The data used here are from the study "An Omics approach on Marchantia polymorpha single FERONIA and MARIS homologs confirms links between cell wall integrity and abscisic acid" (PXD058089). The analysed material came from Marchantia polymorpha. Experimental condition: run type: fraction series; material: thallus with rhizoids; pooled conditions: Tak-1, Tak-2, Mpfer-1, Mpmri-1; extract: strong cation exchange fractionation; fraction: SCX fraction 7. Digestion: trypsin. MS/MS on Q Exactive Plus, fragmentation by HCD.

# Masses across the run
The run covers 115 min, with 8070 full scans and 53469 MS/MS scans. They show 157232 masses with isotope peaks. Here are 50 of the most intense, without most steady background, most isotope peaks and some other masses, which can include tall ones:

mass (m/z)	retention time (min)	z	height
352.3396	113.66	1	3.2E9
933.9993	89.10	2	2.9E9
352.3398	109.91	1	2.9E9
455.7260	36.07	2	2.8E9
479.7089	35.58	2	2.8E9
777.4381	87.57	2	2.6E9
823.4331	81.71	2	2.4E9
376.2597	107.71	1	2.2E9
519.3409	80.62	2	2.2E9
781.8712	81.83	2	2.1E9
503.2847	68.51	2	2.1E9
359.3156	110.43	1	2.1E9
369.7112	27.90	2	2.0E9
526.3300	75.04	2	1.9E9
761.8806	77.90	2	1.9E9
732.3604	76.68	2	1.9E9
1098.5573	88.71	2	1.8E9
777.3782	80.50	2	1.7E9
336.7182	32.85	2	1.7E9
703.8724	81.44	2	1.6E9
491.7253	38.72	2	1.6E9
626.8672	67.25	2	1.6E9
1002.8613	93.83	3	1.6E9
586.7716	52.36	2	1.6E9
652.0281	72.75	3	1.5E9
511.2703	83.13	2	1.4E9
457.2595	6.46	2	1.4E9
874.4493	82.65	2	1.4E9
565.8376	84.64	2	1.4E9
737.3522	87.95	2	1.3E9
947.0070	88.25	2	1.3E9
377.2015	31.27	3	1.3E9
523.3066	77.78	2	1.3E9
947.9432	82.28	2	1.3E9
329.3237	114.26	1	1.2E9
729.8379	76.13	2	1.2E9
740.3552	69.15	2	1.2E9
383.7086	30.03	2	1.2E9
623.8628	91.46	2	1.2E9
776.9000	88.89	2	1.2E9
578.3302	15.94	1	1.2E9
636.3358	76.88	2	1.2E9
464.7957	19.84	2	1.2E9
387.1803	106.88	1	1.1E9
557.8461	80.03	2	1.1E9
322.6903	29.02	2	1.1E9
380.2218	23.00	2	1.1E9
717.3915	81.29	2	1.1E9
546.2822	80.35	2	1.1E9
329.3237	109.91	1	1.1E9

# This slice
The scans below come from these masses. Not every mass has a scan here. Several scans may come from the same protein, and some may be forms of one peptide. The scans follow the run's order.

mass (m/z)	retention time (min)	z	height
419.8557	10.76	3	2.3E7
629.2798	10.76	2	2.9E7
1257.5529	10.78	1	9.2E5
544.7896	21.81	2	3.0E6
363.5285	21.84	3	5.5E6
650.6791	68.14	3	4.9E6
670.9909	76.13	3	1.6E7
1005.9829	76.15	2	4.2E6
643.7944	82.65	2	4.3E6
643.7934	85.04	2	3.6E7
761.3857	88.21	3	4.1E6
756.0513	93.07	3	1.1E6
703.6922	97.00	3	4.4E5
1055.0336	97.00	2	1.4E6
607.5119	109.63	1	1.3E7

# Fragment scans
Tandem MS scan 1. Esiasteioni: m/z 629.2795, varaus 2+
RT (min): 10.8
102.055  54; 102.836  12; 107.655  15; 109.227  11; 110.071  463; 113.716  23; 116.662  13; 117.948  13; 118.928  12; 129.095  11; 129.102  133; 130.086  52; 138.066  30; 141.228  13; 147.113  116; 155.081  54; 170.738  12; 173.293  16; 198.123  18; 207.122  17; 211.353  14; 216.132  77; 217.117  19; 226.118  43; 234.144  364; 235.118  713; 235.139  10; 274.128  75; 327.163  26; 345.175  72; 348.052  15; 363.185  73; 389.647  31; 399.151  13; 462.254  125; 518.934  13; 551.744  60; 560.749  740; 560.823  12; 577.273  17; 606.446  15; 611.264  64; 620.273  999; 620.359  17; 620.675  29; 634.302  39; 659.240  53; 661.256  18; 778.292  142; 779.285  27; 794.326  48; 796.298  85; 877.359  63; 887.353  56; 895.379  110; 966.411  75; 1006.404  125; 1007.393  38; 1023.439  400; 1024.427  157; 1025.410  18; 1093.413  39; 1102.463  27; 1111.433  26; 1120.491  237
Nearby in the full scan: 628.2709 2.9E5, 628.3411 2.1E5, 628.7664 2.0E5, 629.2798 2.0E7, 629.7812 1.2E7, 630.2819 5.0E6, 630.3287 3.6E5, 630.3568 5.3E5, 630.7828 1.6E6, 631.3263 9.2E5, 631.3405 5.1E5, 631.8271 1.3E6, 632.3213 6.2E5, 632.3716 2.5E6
Possible identities:
- HPGATC(+57.02)GDVESK: very high, 99%
From: Uncharacterized protein (Mp_6g14820, A0AAF6BS44)
Marked peaks: p-H2O^2+ (620.273) | y11^2+ (560.749) | b2 (235.118) | imm. H (110.071) | y10 (1023.439) | y2 (234.144) | y11 (1120.491) | b10 (1024.427) | b8-H2O (778.292) | y1-H2O (129.102) | y4 (462.254) | b10-H2O (1006.404) | y1 (147.113) | b9 (895.379) | b8 (796.298) | y2-H2O (216.132) | b3-H2O (274.128) | y9 (966.411) | y3 (363.185) | y3-H2O (345.175) | b9-H2O (877.359) | y11-H2O^2+ (551.744) | internal-PG (155.081) | imm. E (102.055) | y1-NH3 (130.086) | y7 (794.326) | internal-PGA (226.118) | y6 (634.302) | b8-H2O^2+ (389.647) | y11-H2O (1102.463) | b11 (1111.433) | internal-PGAT (327.163) | y2-NH3 (217.117) | a2 (207.122) | y5 (577.273)

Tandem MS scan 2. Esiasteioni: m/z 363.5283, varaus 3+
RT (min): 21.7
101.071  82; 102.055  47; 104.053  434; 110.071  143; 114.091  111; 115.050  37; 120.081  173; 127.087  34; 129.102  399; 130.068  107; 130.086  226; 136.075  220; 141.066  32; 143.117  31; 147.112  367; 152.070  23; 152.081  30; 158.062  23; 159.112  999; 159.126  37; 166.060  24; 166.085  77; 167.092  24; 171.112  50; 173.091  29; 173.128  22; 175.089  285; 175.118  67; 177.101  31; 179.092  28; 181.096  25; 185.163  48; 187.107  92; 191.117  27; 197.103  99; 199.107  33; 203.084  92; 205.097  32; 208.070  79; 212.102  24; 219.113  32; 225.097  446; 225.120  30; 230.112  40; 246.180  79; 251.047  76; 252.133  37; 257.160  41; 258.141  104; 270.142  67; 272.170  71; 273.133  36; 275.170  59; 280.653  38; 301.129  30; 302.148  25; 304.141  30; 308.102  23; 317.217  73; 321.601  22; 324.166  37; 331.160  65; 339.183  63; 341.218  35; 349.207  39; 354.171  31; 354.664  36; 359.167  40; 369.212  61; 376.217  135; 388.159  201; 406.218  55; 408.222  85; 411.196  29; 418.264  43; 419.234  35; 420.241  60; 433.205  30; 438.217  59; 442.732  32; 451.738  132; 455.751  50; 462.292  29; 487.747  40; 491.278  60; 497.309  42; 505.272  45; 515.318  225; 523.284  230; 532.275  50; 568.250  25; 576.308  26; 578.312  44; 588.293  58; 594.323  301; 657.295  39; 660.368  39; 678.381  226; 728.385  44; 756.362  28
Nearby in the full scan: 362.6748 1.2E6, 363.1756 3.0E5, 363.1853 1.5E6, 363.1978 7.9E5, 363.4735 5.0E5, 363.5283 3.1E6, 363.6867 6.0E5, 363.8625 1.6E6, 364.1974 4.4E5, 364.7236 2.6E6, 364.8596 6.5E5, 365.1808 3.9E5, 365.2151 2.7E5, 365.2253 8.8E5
Possible identities:
- SVSHYPTAVK: very high, 99%
From: Uncharacterized protein (Mp_6g14820, A0AAF6BS44)
Marked peaks: y3^2+ (159.112) | y1-H2O (129.102) | y1 (147.112) | y6 (678.381) | y1-NH3 (130.086) | y5 (515.318) | imm. Y (136.075) | internal-SHY (388.159) | imm. H (110.071) | y8^2+ (451.738) | b2 (187.107) | y7^2+ (408.222) | y2 (246.180) | y3 (317.217) | internal-PTA (270.142) | internal-PTAV (369.212) | y4 (418.264) | y5-H2O (497.309) | y6-H2O (660.368) | internal-PTA-H2O (252.133) | internal-VSH (324.166) | y8-H2O^2+ (442.732) | internal-YPTA (433.205) | b4 (411.196)

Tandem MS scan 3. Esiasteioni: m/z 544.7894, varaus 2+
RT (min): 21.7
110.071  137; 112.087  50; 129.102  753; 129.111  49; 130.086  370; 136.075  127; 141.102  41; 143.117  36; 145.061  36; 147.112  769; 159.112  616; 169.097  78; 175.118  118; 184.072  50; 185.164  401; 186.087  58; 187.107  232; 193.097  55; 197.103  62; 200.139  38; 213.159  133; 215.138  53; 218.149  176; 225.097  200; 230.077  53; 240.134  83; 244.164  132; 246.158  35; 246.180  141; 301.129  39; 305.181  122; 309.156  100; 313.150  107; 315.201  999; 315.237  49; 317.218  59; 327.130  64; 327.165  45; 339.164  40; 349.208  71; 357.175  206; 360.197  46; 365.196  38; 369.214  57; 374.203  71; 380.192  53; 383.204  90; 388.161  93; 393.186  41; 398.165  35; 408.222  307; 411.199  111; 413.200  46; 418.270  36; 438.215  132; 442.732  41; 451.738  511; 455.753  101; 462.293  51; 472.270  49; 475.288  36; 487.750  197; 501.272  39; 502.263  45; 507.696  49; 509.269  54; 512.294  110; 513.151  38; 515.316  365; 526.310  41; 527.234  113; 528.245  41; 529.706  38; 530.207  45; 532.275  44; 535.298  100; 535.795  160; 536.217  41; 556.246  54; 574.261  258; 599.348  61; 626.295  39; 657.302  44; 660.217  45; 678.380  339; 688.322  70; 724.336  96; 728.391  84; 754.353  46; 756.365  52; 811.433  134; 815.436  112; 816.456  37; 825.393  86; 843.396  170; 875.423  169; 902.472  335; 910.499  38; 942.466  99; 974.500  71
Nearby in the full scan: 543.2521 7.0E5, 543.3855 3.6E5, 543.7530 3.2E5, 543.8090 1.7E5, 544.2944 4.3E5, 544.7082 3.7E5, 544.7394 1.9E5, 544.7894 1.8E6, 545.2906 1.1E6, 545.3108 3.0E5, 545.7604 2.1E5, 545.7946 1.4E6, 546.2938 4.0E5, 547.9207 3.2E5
The same neutral mass as scan 2, at another charge and at about the same time. The peaks in common include that scan's b4, y1, y2, y3, y5, y6, y7^2+ and y8^2+.
Possible identities:
- SVSHYPTAVK: very high, 99%
From: Uncharacterized protein (Mp_6g14820, A0AAF6BS44)
Marked peaks: y1 (147.112) | y1-H2O (129.102) | a2 (159.112) | y8^2+ (451.738) | y1-NH3 (130.086) | y5 (515.316) | y6 (678.380) | y8 (902.472) | y7^2+ (408.222) | b5 (574.261) | b2 (187.107) | internal-SH (225.097) | b8 (843.396) | y2 (246.180) | imm. H (110.071) | imm. Y (136.075) | y7 (815.436) | b4 (411.199) | b9 (942.466) | internal-SHY (388.161) | a4 (383.204) | b8-H2O (825.393) | b2-H2O (169.097) | internal-SH-CO (197.103) | y3 (317.218) | internal-PTAV (369.214) | b5-H2O (556.246) | b8-H2O^2+ (413.200) | b7-H2O (754.353) | b4-H2O (393.186) | y8-H2O^2+ (442.732) | internal-HY (301.129) | y9^2+ (501.272)

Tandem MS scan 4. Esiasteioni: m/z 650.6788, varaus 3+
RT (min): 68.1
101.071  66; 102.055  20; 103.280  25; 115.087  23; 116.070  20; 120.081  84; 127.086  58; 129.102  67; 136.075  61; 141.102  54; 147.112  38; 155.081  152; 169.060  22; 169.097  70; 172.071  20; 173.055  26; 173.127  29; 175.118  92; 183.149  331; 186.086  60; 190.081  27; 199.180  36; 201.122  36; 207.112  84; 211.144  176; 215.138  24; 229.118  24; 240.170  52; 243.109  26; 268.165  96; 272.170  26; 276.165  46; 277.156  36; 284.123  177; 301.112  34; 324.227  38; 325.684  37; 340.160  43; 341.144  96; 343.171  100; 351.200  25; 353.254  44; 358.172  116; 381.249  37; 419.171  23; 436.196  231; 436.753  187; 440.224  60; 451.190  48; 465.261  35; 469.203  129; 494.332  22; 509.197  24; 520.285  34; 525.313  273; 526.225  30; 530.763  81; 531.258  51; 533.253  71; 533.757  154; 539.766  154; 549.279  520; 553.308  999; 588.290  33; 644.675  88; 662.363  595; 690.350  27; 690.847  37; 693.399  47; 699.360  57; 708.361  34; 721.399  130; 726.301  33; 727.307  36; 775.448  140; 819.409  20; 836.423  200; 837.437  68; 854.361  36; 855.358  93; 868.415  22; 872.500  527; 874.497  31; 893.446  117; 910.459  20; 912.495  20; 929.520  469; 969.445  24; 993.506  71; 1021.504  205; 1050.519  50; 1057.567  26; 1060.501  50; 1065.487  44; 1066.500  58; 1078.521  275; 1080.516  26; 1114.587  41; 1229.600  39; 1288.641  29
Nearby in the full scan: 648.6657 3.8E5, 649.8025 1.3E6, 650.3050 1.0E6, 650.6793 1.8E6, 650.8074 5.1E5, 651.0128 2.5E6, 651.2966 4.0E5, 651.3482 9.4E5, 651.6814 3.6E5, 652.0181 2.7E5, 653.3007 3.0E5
Possible identities:
- RGEPIPADGQGPIIIC(+57.02)TR: very high, 99%
From: Uncharacterized protein (Mp_6g14820, A0AAF6BS44)
Marked peaks: b5 (553.308) | y5 (662.363) | y7 (872.500) | y4 (549.279) | y8 (929.520) | internal-PI-CO (183.149) | b11 (1078.521) | a5 (525.313) | y3 (436.196) | b10 (1021.504) | b8 (836.423) | y7^2+ (436.753) | internal-GEP (284.123) | internal-PI (211.144) | b11^2+ (539.766) | internal-GP (155.081) | y6 (775.448) | b7 (721.399) | internal-PADGQ (469.203) | b9 (893.446) | b3 (343.171) | internal-GPI (268.165) | internal-PADG (341.144) | y1 (175.118) | p-H2O^3+ (644.675) | b11-H2O^2+ (530.763) | a10 (993.506) | internal-PA (169.097) | imm. Q (101.071) | internal-GQ (186.086) | b4 (440.224) | internal-GP-CO (127.086) | y13^2+ (699.360) | internal-PA-CO (141.102) | b11-NH3^2+ (531.258) | a7 (693.399) | y2 (276.165) | internal-GQGP (340.160) | internal-PII (324.227) | y13-NH3^2+ (690.847) | internal-GPII (381.249) | b6^2+ (325.684) | b5^2+ (277.156) | y8^2+ (465.261) | internal-DGQ (301.112) | y9-H2O^2+ (520.285) | b12^2+ (588.290) | internal-PADGQG (526.225) | y13-H2O^2+ (690.350) | internal-GQG (243.109) | internal-DG (173.055) | y3-NH3 (419.171) | y8-NH3 (912.495) | imm. E (102.055)

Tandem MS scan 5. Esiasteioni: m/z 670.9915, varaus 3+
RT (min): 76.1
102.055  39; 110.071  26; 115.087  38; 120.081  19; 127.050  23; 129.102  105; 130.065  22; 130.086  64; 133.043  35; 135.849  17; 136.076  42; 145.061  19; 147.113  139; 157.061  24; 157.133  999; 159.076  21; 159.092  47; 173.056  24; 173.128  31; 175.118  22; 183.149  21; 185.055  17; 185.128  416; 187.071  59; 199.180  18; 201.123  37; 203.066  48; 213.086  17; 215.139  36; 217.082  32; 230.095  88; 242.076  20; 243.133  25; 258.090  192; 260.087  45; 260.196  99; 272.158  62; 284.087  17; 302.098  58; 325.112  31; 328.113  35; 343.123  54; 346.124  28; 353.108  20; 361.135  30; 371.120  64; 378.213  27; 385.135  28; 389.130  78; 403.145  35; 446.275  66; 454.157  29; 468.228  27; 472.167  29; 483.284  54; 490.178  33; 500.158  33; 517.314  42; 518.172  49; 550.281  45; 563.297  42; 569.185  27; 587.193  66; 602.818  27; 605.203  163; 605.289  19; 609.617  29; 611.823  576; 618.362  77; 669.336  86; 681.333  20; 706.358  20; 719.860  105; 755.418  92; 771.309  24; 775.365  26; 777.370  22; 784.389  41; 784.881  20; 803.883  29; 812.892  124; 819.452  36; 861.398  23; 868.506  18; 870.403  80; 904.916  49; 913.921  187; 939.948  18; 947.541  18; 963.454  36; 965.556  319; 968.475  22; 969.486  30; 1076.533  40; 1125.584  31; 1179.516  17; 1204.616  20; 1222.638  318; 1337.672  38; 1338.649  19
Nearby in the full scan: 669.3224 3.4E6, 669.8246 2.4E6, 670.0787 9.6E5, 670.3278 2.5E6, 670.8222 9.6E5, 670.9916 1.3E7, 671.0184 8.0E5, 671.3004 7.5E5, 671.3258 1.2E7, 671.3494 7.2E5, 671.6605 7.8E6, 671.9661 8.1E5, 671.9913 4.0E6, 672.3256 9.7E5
Possible identities:
- ALSN(+0.98)GETDPC(+57.02)PLHTAWLK: high, 90%
From: Uncharacterized protein (Mp_6g14820, A0AAF6BS44)
Marked peaks: a2 (157.133) | y10^2+ (611.823) | b2 (185.128) | y8 (965.556) | y10 (1222.638) | internal-PC(+57.02) (258.090) | y16^2+ (913.921) | y1 (147.113) | y14^2+ (812.892) | y1-H2O (129.102) | y12^2+ (719.860) | y2 (260.196) | y6 (755.418) | internal-PC(+57.02)-CO (230.095) | y11^2+ (669.336) | y15^2+ (870.403) | internal-SN(+0.98)GE (389.130) | y5 (618.362) | y3 (446.275) | y1-NH3 (130.086) | b3 (272.158) | internal-GE (187.071) | internal-N(+0.98)GE (302.098) | y8^2+ (483.284) | y16-H2O^2+ (904.916) | internal-SN(+0.98) (203.066) | imm. W (159.092) | internal-SN(+0.98)G (260.087) | y4 (517.314) | y9^2+ (563.297) | imm. E (102.055) | y11 (1337.672) | internal-LS (201.123) | imm. C(cam) (133.043) | internal-ETD-H2O (328.113) | internal-N(+0.98)GET (403.145) | internal-TD (217.082) | internal-LS-CO (173.128) | y9 (1125.584) | y16^3+ (609.617) | y14-H2O^2+ (803.883) | internal-ETD (346.124) | y6^2+ (378.213) | internal-PC(+57.02)PL (468.228) | y10-H2O^2+ (602.818) | imm. H (110.071) | internal-N(+0.98)G (173.056) | b8-H2O (771.309) | y15-H2O^2+ (861.398) | internal-GE-CO (159.076) | internal-SN(+0.98)G-H2O (242.076) | internal-N(+0.98)G-CO (145.061) | internal-PC(+57.02)PLH (605.289) | y7 (868.506) | y8-H2O (947.541) | internal-SN(+0.98)-H2O (185.055) | internal-N(+0.98)GE-H2O (284.087) | internal-DP (213.086)

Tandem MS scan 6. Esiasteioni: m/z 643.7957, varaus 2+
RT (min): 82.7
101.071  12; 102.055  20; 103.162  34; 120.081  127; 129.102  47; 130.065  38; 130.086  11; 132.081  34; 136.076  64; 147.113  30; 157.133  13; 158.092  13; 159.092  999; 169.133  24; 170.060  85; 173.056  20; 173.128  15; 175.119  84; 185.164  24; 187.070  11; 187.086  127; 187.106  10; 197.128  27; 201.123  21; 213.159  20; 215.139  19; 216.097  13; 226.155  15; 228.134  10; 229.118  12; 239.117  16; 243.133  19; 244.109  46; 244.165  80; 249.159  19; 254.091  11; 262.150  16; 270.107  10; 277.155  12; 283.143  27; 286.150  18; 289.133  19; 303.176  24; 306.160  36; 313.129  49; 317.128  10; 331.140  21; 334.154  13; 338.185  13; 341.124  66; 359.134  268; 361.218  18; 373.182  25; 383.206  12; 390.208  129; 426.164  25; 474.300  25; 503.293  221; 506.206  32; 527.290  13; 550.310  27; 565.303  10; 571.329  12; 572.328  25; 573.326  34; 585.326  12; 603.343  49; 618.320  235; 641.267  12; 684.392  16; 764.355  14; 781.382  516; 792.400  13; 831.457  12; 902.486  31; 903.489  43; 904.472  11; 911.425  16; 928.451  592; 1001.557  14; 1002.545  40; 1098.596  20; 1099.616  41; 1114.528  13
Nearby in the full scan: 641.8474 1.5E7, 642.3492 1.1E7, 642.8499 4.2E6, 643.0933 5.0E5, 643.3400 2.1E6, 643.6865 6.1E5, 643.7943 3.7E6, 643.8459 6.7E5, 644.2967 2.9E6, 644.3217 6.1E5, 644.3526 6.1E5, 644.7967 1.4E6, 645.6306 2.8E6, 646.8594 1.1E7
Possible identities:
- N(+0.98)GWFYDISQR: very high, 98%
From: Uncharacterized protein (Mp_6g14820, A0AAF6BS44)
Marked peaks: imm. W (159.092) | y7 (928.451) | y6 (781.382) | b3 (359.134) | y5 (618.320) | y4 (503.293) | y3 (390.208) | imm. F (120.081) | y1 (175.119) | b3-H2O (341.124) | imm. Y (136.076) | internal-GW (244.109) | internal-WF-CO (306.160) | b4 (506.206) | y3-NH3 (373.182) | internal-FYD (426.164) | y2 (303.176) | internal-IS (201.123) | a3 (331.140) | b2 (173.056) | y2-NH3 (286.150) | y7-NH3 (911.425) | internal-IS-CO (173.128) | y6-NH3 (764.355) | y8 (1114.528) | y1-NH3 (158.092) | internal-SQ (216.097) | internal-WF (334.154) | imm. Q (101.071) | internal-DI (229.118)

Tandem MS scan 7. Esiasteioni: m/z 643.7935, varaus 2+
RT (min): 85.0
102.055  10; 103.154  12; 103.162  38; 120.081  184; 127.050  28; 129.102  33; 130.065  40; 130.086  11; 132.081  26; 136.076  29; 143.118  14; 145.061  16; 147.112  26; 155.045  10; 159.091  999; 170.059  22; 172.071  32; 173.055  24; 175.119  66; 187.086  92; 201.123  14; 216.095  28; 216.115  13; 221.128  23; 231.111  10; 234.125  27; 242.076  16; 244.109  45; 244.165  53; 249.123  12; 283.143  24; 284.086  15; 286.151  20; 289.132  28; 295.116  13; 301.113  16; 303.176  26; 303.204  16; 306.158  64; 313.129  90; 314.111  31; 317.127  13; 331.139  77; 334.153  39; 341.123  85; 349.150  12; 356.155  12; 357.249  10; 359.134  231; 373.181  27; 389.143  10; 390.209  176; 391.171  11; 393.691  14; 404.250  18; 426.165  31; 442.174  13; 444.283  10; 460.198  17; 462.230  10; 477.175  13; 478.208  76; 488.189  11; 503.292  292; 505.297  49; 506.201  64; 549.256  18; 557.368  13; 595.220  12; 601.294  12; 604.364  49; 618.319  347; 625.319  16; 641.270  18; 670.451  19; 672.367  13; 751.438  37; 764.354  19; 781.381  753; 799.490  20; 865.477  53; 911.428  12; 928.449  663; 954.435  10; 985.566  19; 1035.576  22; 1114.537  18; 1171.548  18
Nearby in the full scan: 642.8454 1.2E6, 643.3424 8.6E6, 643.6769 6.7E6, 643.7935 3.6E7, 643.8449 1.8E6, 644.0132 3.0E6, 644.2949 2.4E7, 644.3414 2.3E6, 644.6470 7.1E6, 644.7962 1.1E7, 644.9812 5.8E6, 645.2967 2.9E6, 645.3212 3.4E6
The same precursor as scan 6, but 2 min later. The peaks in common include scan 6's y1, y2, y3, y4, y5, y6, y7 and y8.
Possible identities:
- N(+0.98)GWFYDISQR: very high, 99%
From: Uncharacterized protein (Mp_6g14820, A0AAF6BS44)
Marked peaks: imm. W (159.091) | y6 (781.381) | y7 (928.449) | y5 (618.319) | y4 (503.292) | b3 (359.134) | imm. F (120.081) | y3 (390.209) | b3-H2O (341.123) | a3 (331.139) | a4 (478.208) | y1 (175.119) | internal-WF-CO (306.158) | b4 (506.201) | internal-GW (244.109) | internal-WF (334.153) | internal-FYD (426.165) | imm. Y (136.076) | internal-SQ (216.095) | y3-NH3 (373.181) | y2 (303.176) | b2 (173.055) | y2-NH3 (286.151) | y6-NH3 (764.354) | y8-NH3^2+ (549.256) | y8 (1114.537) | y9 (1171.548) | a2 (145.061) | internal-IS (201.123) | y5-NH3 (601.294) | y7-NH3 (911.428) | b4-H2O (488.189) | b2-H2O (155.045)

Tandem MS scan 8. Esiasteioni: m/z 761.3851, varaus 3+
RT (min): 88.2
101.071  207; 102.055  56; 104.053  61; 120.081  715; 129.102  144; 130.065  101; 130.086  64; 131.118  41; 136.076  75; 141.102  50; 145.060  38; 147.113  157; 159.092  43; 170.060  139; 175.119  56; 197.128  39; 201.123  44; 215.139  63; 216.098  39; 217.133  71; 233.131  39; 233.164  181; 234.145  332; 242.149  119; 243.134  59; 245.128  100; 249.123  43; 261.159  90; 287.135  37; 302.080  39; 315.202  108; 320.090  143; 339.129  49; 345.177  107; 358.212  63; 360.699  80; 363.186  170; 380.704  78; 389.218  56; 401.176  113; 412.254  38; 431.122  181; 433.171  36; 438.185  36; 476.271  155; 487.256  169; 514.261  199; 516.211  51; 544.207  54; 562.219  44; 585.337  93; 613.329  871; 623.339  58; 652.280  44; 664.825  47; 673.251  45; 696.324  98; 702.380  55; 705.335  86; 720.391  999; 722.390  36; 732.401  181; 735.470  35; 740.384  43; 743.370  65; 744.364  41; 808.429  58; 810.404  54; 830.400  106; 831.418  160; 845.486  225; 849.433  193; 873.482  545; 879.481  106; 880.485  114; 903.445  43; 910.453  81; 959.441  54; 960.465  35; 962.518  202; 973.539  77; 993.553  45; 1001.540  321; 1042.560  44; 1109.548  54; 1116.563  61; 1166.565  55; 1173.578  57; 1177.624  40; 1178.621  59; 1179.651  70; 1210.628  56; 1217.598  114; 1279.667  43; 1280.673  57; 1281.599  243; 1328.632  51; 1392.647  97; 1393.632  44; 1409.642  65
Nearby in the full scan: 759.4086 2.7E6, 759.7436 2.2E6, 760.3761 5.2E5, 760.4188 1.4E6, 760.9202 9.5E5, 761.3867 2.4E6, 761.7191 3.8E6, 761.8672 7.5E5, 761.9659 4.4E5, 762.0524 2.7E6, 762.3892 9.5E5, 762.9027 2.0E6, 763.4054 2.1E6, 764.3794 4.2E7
Possible identities:
- REDLVFIQN(+0.98)GM(+15.99)LEPFLESK: very high, 99%
From: Uncharacterized protein (Mp_6g14820, A0AAF6BS44)
Marked peaks: y6 (720.391) | b5 (613.329) | imm. F (120.081) | b7 (873.482) | y2 (234.145) | b8 (1001.540) | y11 (1281.599) | a7 (845.486) | imm. Q (101.071) | y8 (962.518) | b4 (514.261) | y7 (849.433) | internal-FI-CO (233.164) | y3 (363.186) | internal-LEPF (487.256) | y7-H2O (831.418) | y1 (147.113) | y4 (476.271) | y1-H2O (129.102) | internal-N(+0.98)GM(+15.99) (320.090) | internal-IQ (242.149) | y11-CH4SO (1217.598) | b3 (401.176) | y3-H2O (345.177) | b14^2+ (830.400) | internal-PF (245.128) | y12-H2O^2+ (696.324) | a5 (585.337) | internal-FI (261.159) | y12^2+ (705.335) | y6^2+ (360.699) | b6^2+ (380.704) | a8 (973.539) | internal-PF-CO (217.133) | b6-NH3 (743.370) | y1-NH3 (130.086) | internal-LE-CO (215.139) | internal-PFL (358.212) | imm. M (104.053) | b9 (1116.563) | internal-LE (243.134) | y5 (623.339) | b10 (1173.578) | internal-FIQ (389.218) | imm. E (102.055) | y10 (1166.565) | y6-H2O (702.380) | y9 (1109.548) | b4-NH3^2+ (249.123) | internal-N(+0.98)GM(+15.99)L (433.171)

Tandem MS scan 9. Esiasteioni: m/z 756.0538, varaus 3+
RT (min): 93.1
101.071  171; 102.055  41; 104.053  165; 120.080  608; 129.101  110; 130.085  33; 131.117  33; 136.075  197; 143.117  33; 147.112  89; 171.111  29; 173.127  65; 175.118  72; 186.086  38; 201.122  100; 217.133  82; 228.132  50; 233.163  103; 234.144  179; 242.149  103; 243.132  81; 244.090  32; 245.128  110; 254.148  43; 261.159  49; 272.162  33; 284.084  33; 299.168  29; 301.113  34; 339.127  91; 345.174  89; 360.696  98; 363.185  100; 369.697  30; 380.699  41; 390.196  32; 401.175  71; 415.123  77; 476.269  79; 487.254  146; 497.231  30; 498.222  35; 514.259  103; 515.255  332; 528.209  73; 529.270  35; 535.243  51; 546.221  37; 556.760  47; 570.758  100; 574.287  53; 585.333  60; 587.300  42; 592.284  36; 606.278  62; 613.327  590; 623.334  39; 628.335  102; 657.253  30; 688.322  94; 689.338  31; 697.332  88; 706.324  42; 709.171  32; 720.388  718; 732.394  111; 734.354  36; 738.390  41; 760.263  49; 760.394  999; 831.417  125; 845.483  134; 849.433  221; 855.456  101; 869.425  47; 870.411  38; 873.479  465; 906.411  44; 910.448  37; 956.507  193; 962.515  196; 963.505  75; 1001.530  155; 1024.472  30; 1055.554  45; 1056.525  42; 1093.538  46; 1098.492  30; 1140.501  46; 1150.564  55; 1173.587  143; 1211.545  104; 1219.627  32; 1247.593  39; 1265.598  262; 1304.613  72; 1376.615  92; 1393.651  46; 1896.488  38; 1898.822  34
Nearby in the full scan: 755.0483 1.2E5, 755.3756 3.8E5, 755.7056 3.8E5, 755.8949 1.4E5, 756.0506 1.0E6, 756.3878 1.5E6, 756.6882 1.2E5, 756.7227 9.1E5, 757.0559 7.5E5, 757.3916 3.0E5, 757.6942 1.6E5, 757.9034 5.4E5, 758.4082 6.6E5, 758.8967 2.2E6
Relative to scan 8, the neutral mass is about 15.99 Da lighter. The peaks in common include that scan's y2, y3, y4, y5, y6, y6^2+, y7 and y8. Shifted by that mass, divided by the ion's charge: scan 8's y9 to 1093.538, y10 to 1150.564, y11 to 1265.598, y12^2+ to 697.332.
Possible identities:
- REDLVFIQN(+0.98)GMLEPFLESK: very high, 99%
From: Uncharacterized protein (Mp_6g14820, A0AAF6BS44)
Marked peaks: b6 (760.394) | y6 (720.388) | imm. F (120.080) | b5 (613.327) | b7 (873.479) | y11 (1265.598) | y7 (849.433) | y8 (962.515) | y2 (234.144) | imm. Q (101.071) | imm. M (104.053) | b8 (1001.530) | internal-LEPF (487.254) | b10 (1173.587) | a7 (845.483) | y7-H2O (831.417) | a6 (732.394) | y1-H2O (129.101) | internal-PF (245.128) | internal-FI-CO (233.163) | b4 (514.259) | internal-IQ (242.149) | b7-H2O (855.456) | y3 (363.185) | y6^2+ (360.696) | y12-H2O^2+ (688.322) | y12-NH3 (1376.615) | y3-H2O (345.174) | y1 (147.112) | y12^2+ (697.332) | internal-PF-CO (217.133) | internal-LE (243.132) | y4 (476.269) | b11 (1304.613) | b3 (401.175) | a5 (585.333) | y10 (1150.564) | internal-PFLES (574.287) | internal-FI (261.159) | y12 (1393.651) | y9 (1093.538) | b10^2+ (587.300) | imm. E (102.055) | b6^2+ (380.699) | y5 (623.334) | y11-H2O (1247.593) | internal-QN(+0.98)G (301.113) | y1-NH3 (130.085) | internal-QN(+0.98) (244.090) | b4-NH3 (497.231)

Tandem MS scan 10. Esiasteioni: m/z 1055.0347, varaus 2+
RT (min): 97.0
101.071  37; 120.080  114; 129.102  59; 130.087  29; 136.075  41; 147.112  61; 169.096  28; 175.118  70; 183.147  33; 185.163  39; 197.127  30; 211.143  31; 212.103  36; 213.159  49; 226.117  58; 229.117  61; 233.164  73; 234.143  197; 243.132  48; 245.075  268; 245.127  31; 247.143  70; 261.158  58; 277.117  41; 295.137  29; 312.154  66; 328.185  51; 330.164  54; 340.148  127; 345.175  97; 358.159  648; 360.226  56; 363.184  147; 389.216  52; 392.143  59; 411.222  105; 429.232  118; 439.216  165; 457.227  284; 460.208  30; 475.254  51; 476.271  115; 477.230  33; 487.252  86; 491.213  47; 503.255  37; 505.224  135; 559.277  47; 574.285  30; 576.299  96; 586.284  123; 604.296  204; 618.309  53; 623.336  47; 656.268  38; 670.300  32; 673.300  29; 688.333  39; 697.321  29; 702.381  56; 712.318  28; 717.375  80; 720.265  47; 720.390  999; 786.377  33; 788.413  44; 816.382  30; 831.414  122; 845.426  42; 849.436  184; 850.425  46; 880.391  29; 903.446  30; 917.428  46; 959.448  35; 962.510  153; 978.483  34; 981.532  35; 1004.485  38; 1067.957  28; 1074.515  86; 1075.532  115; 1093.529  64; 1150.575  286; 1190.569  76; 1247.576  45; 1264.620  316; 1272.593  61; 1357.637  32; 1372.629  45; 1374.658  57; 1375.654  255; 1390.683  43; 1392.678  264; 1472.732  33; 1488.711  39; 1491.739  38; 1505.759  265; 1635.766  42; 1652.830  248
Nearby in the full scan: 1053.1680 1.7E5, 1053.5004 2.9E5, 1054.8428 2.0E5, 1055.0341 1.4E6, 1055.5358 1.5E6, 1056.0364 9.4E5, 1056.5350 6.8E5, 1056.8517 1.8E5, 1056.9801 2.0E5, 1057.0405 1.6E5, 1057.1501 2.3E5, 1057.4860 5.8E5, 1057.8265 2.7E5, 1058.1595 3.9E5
Against scan 9, the neutral mass is about 157.08 Da lighter. The peaks in common include that scan's y2, y3, y4, y5, y6, y7, y8 and y10.
Possible identities:
- EDLVFIQNGMLEPFLESK: very high, 99%
From: Uncharacterized protein (Mp_6g14820, A0AAF6BS44)
Marked peaks: y6 (720.390) | b3 (358.159) | y11 (1264.620) | y10 (1150.575) | b4 (457.227) | b2 (245.075) | y13 (1505.759) | y12 (1392.678) | y12-NH3 (1375.654) | y14 (1652.830) | b5 (604.296) | y2 (234.143) | y7 (849.436) | b4-H2O (439.216) | y8 (962.510) | y3 (363.184) | b3-H2O (340.148) | b5-H2O (586.284) | y7-H2O (831.414) | a4 (429.232) | y9-H2O (1075.532) | y4 (476.271) | imm. F (120.080) | y3-H2O (345.175) | a5 (576.299) | internal-LEPF (487.252) | b6 (717.375) | internal-FI-CO (233.164) | internal-VF (247.143) | internal-DL (229.117) | y1 (147.112) | y1-H2O (129.102) | internal-FI (261.158) | y12-H2O (1374.658) | y6-H2O (702.381) | internal-LVF (360.226) | a3 (330.164) | internal-FIQ (389.216) | internal-DLVF (475.254) | internal-DLV (328.185) | internal-LV (213.159) | internal-LE (243.132) | y5 (623.336) | b12-NH3 (1372.629) | internal-LV-CO (185.163) | y12-NH3^2+ (688.333) | imm. Q (101.071) | internal-FIQN (503.255) | internal-FLES (477.230) | internal-PF (245.127) | internal-PFLES (574.285) | y1-NH3 (130.087)

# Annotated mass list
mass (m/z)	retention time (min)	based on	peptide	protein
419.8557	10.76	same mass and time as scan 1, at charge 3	HPGATC(+57.02)GDVESK	Uncharacterized protein (A0AAF6BS44)
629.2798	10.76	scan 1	HPGATC(+57.02)GDVESK	Uncharacterized protein (A0AAF6BS44)
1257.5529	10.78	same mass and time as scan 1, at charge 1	HPGATC(+57.02)GDVESK	Uncharacterized protein (A0AAF6BS44)
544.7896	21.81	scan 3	SVSHYPTAVK	Uncharacterized protein (A0AAF6BS44)
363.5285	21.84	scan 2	SVSHYPTAVK	Uncharacterized protein (A0AAF6BS44)
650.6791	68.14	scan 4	RGEPIPADGQGPIIIC(+57.02)TR	Uncharacterized protein (A0AAF6BS44)
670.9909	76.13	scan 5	ALSN(+0.98)GETDPC(+57.02)PLHTAWLK	Uncharacterized protein (A0AAF6BS44)
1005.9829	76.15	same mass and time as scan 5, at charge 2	ALSN(+0.98)GETDPC(+57.02)PLHTAWLK	Uncharacterized protein (A0AAF6BS44)
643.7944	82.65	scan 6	N(+0.98)GWFYDISQR	Uncharacterized protein (A0AAF6BS44)
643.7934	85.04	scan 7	N(+0.98)GWFYDISQR	Uncharacterized protein (A0AAF6BS44)
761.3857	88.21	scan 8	REDLVFIQN(+0.98)GM(+15.99)LEPFLESK	Uncharacterized protein (A0AAF6BS44)
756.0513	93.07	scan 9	REDLVFIQN(+0.98)GMLEPFLESK	Uncharacterized protein (A0AAF6BS44)
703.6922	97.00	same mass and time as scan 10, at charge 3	EDLVFIQNGMLEPFLESK	Uncharacterized protein (A0AAF6BS44)
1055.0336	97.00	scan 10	EDLVFIQNGMLEPFLESK	Uncharacterized protein (A0AAF6BS44)
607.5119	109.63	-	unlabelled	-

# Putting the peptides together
- Scans 1, 2, 3, 4, 5, 6, 7, 8, 9 and 10: 7 peptides of Uncharacterized protein (Mp_6g14820, A0AAF6BS44). These scans cover residues 129-146, 162-180, 264-275, 313-322 and 328-355 of its 362 residues.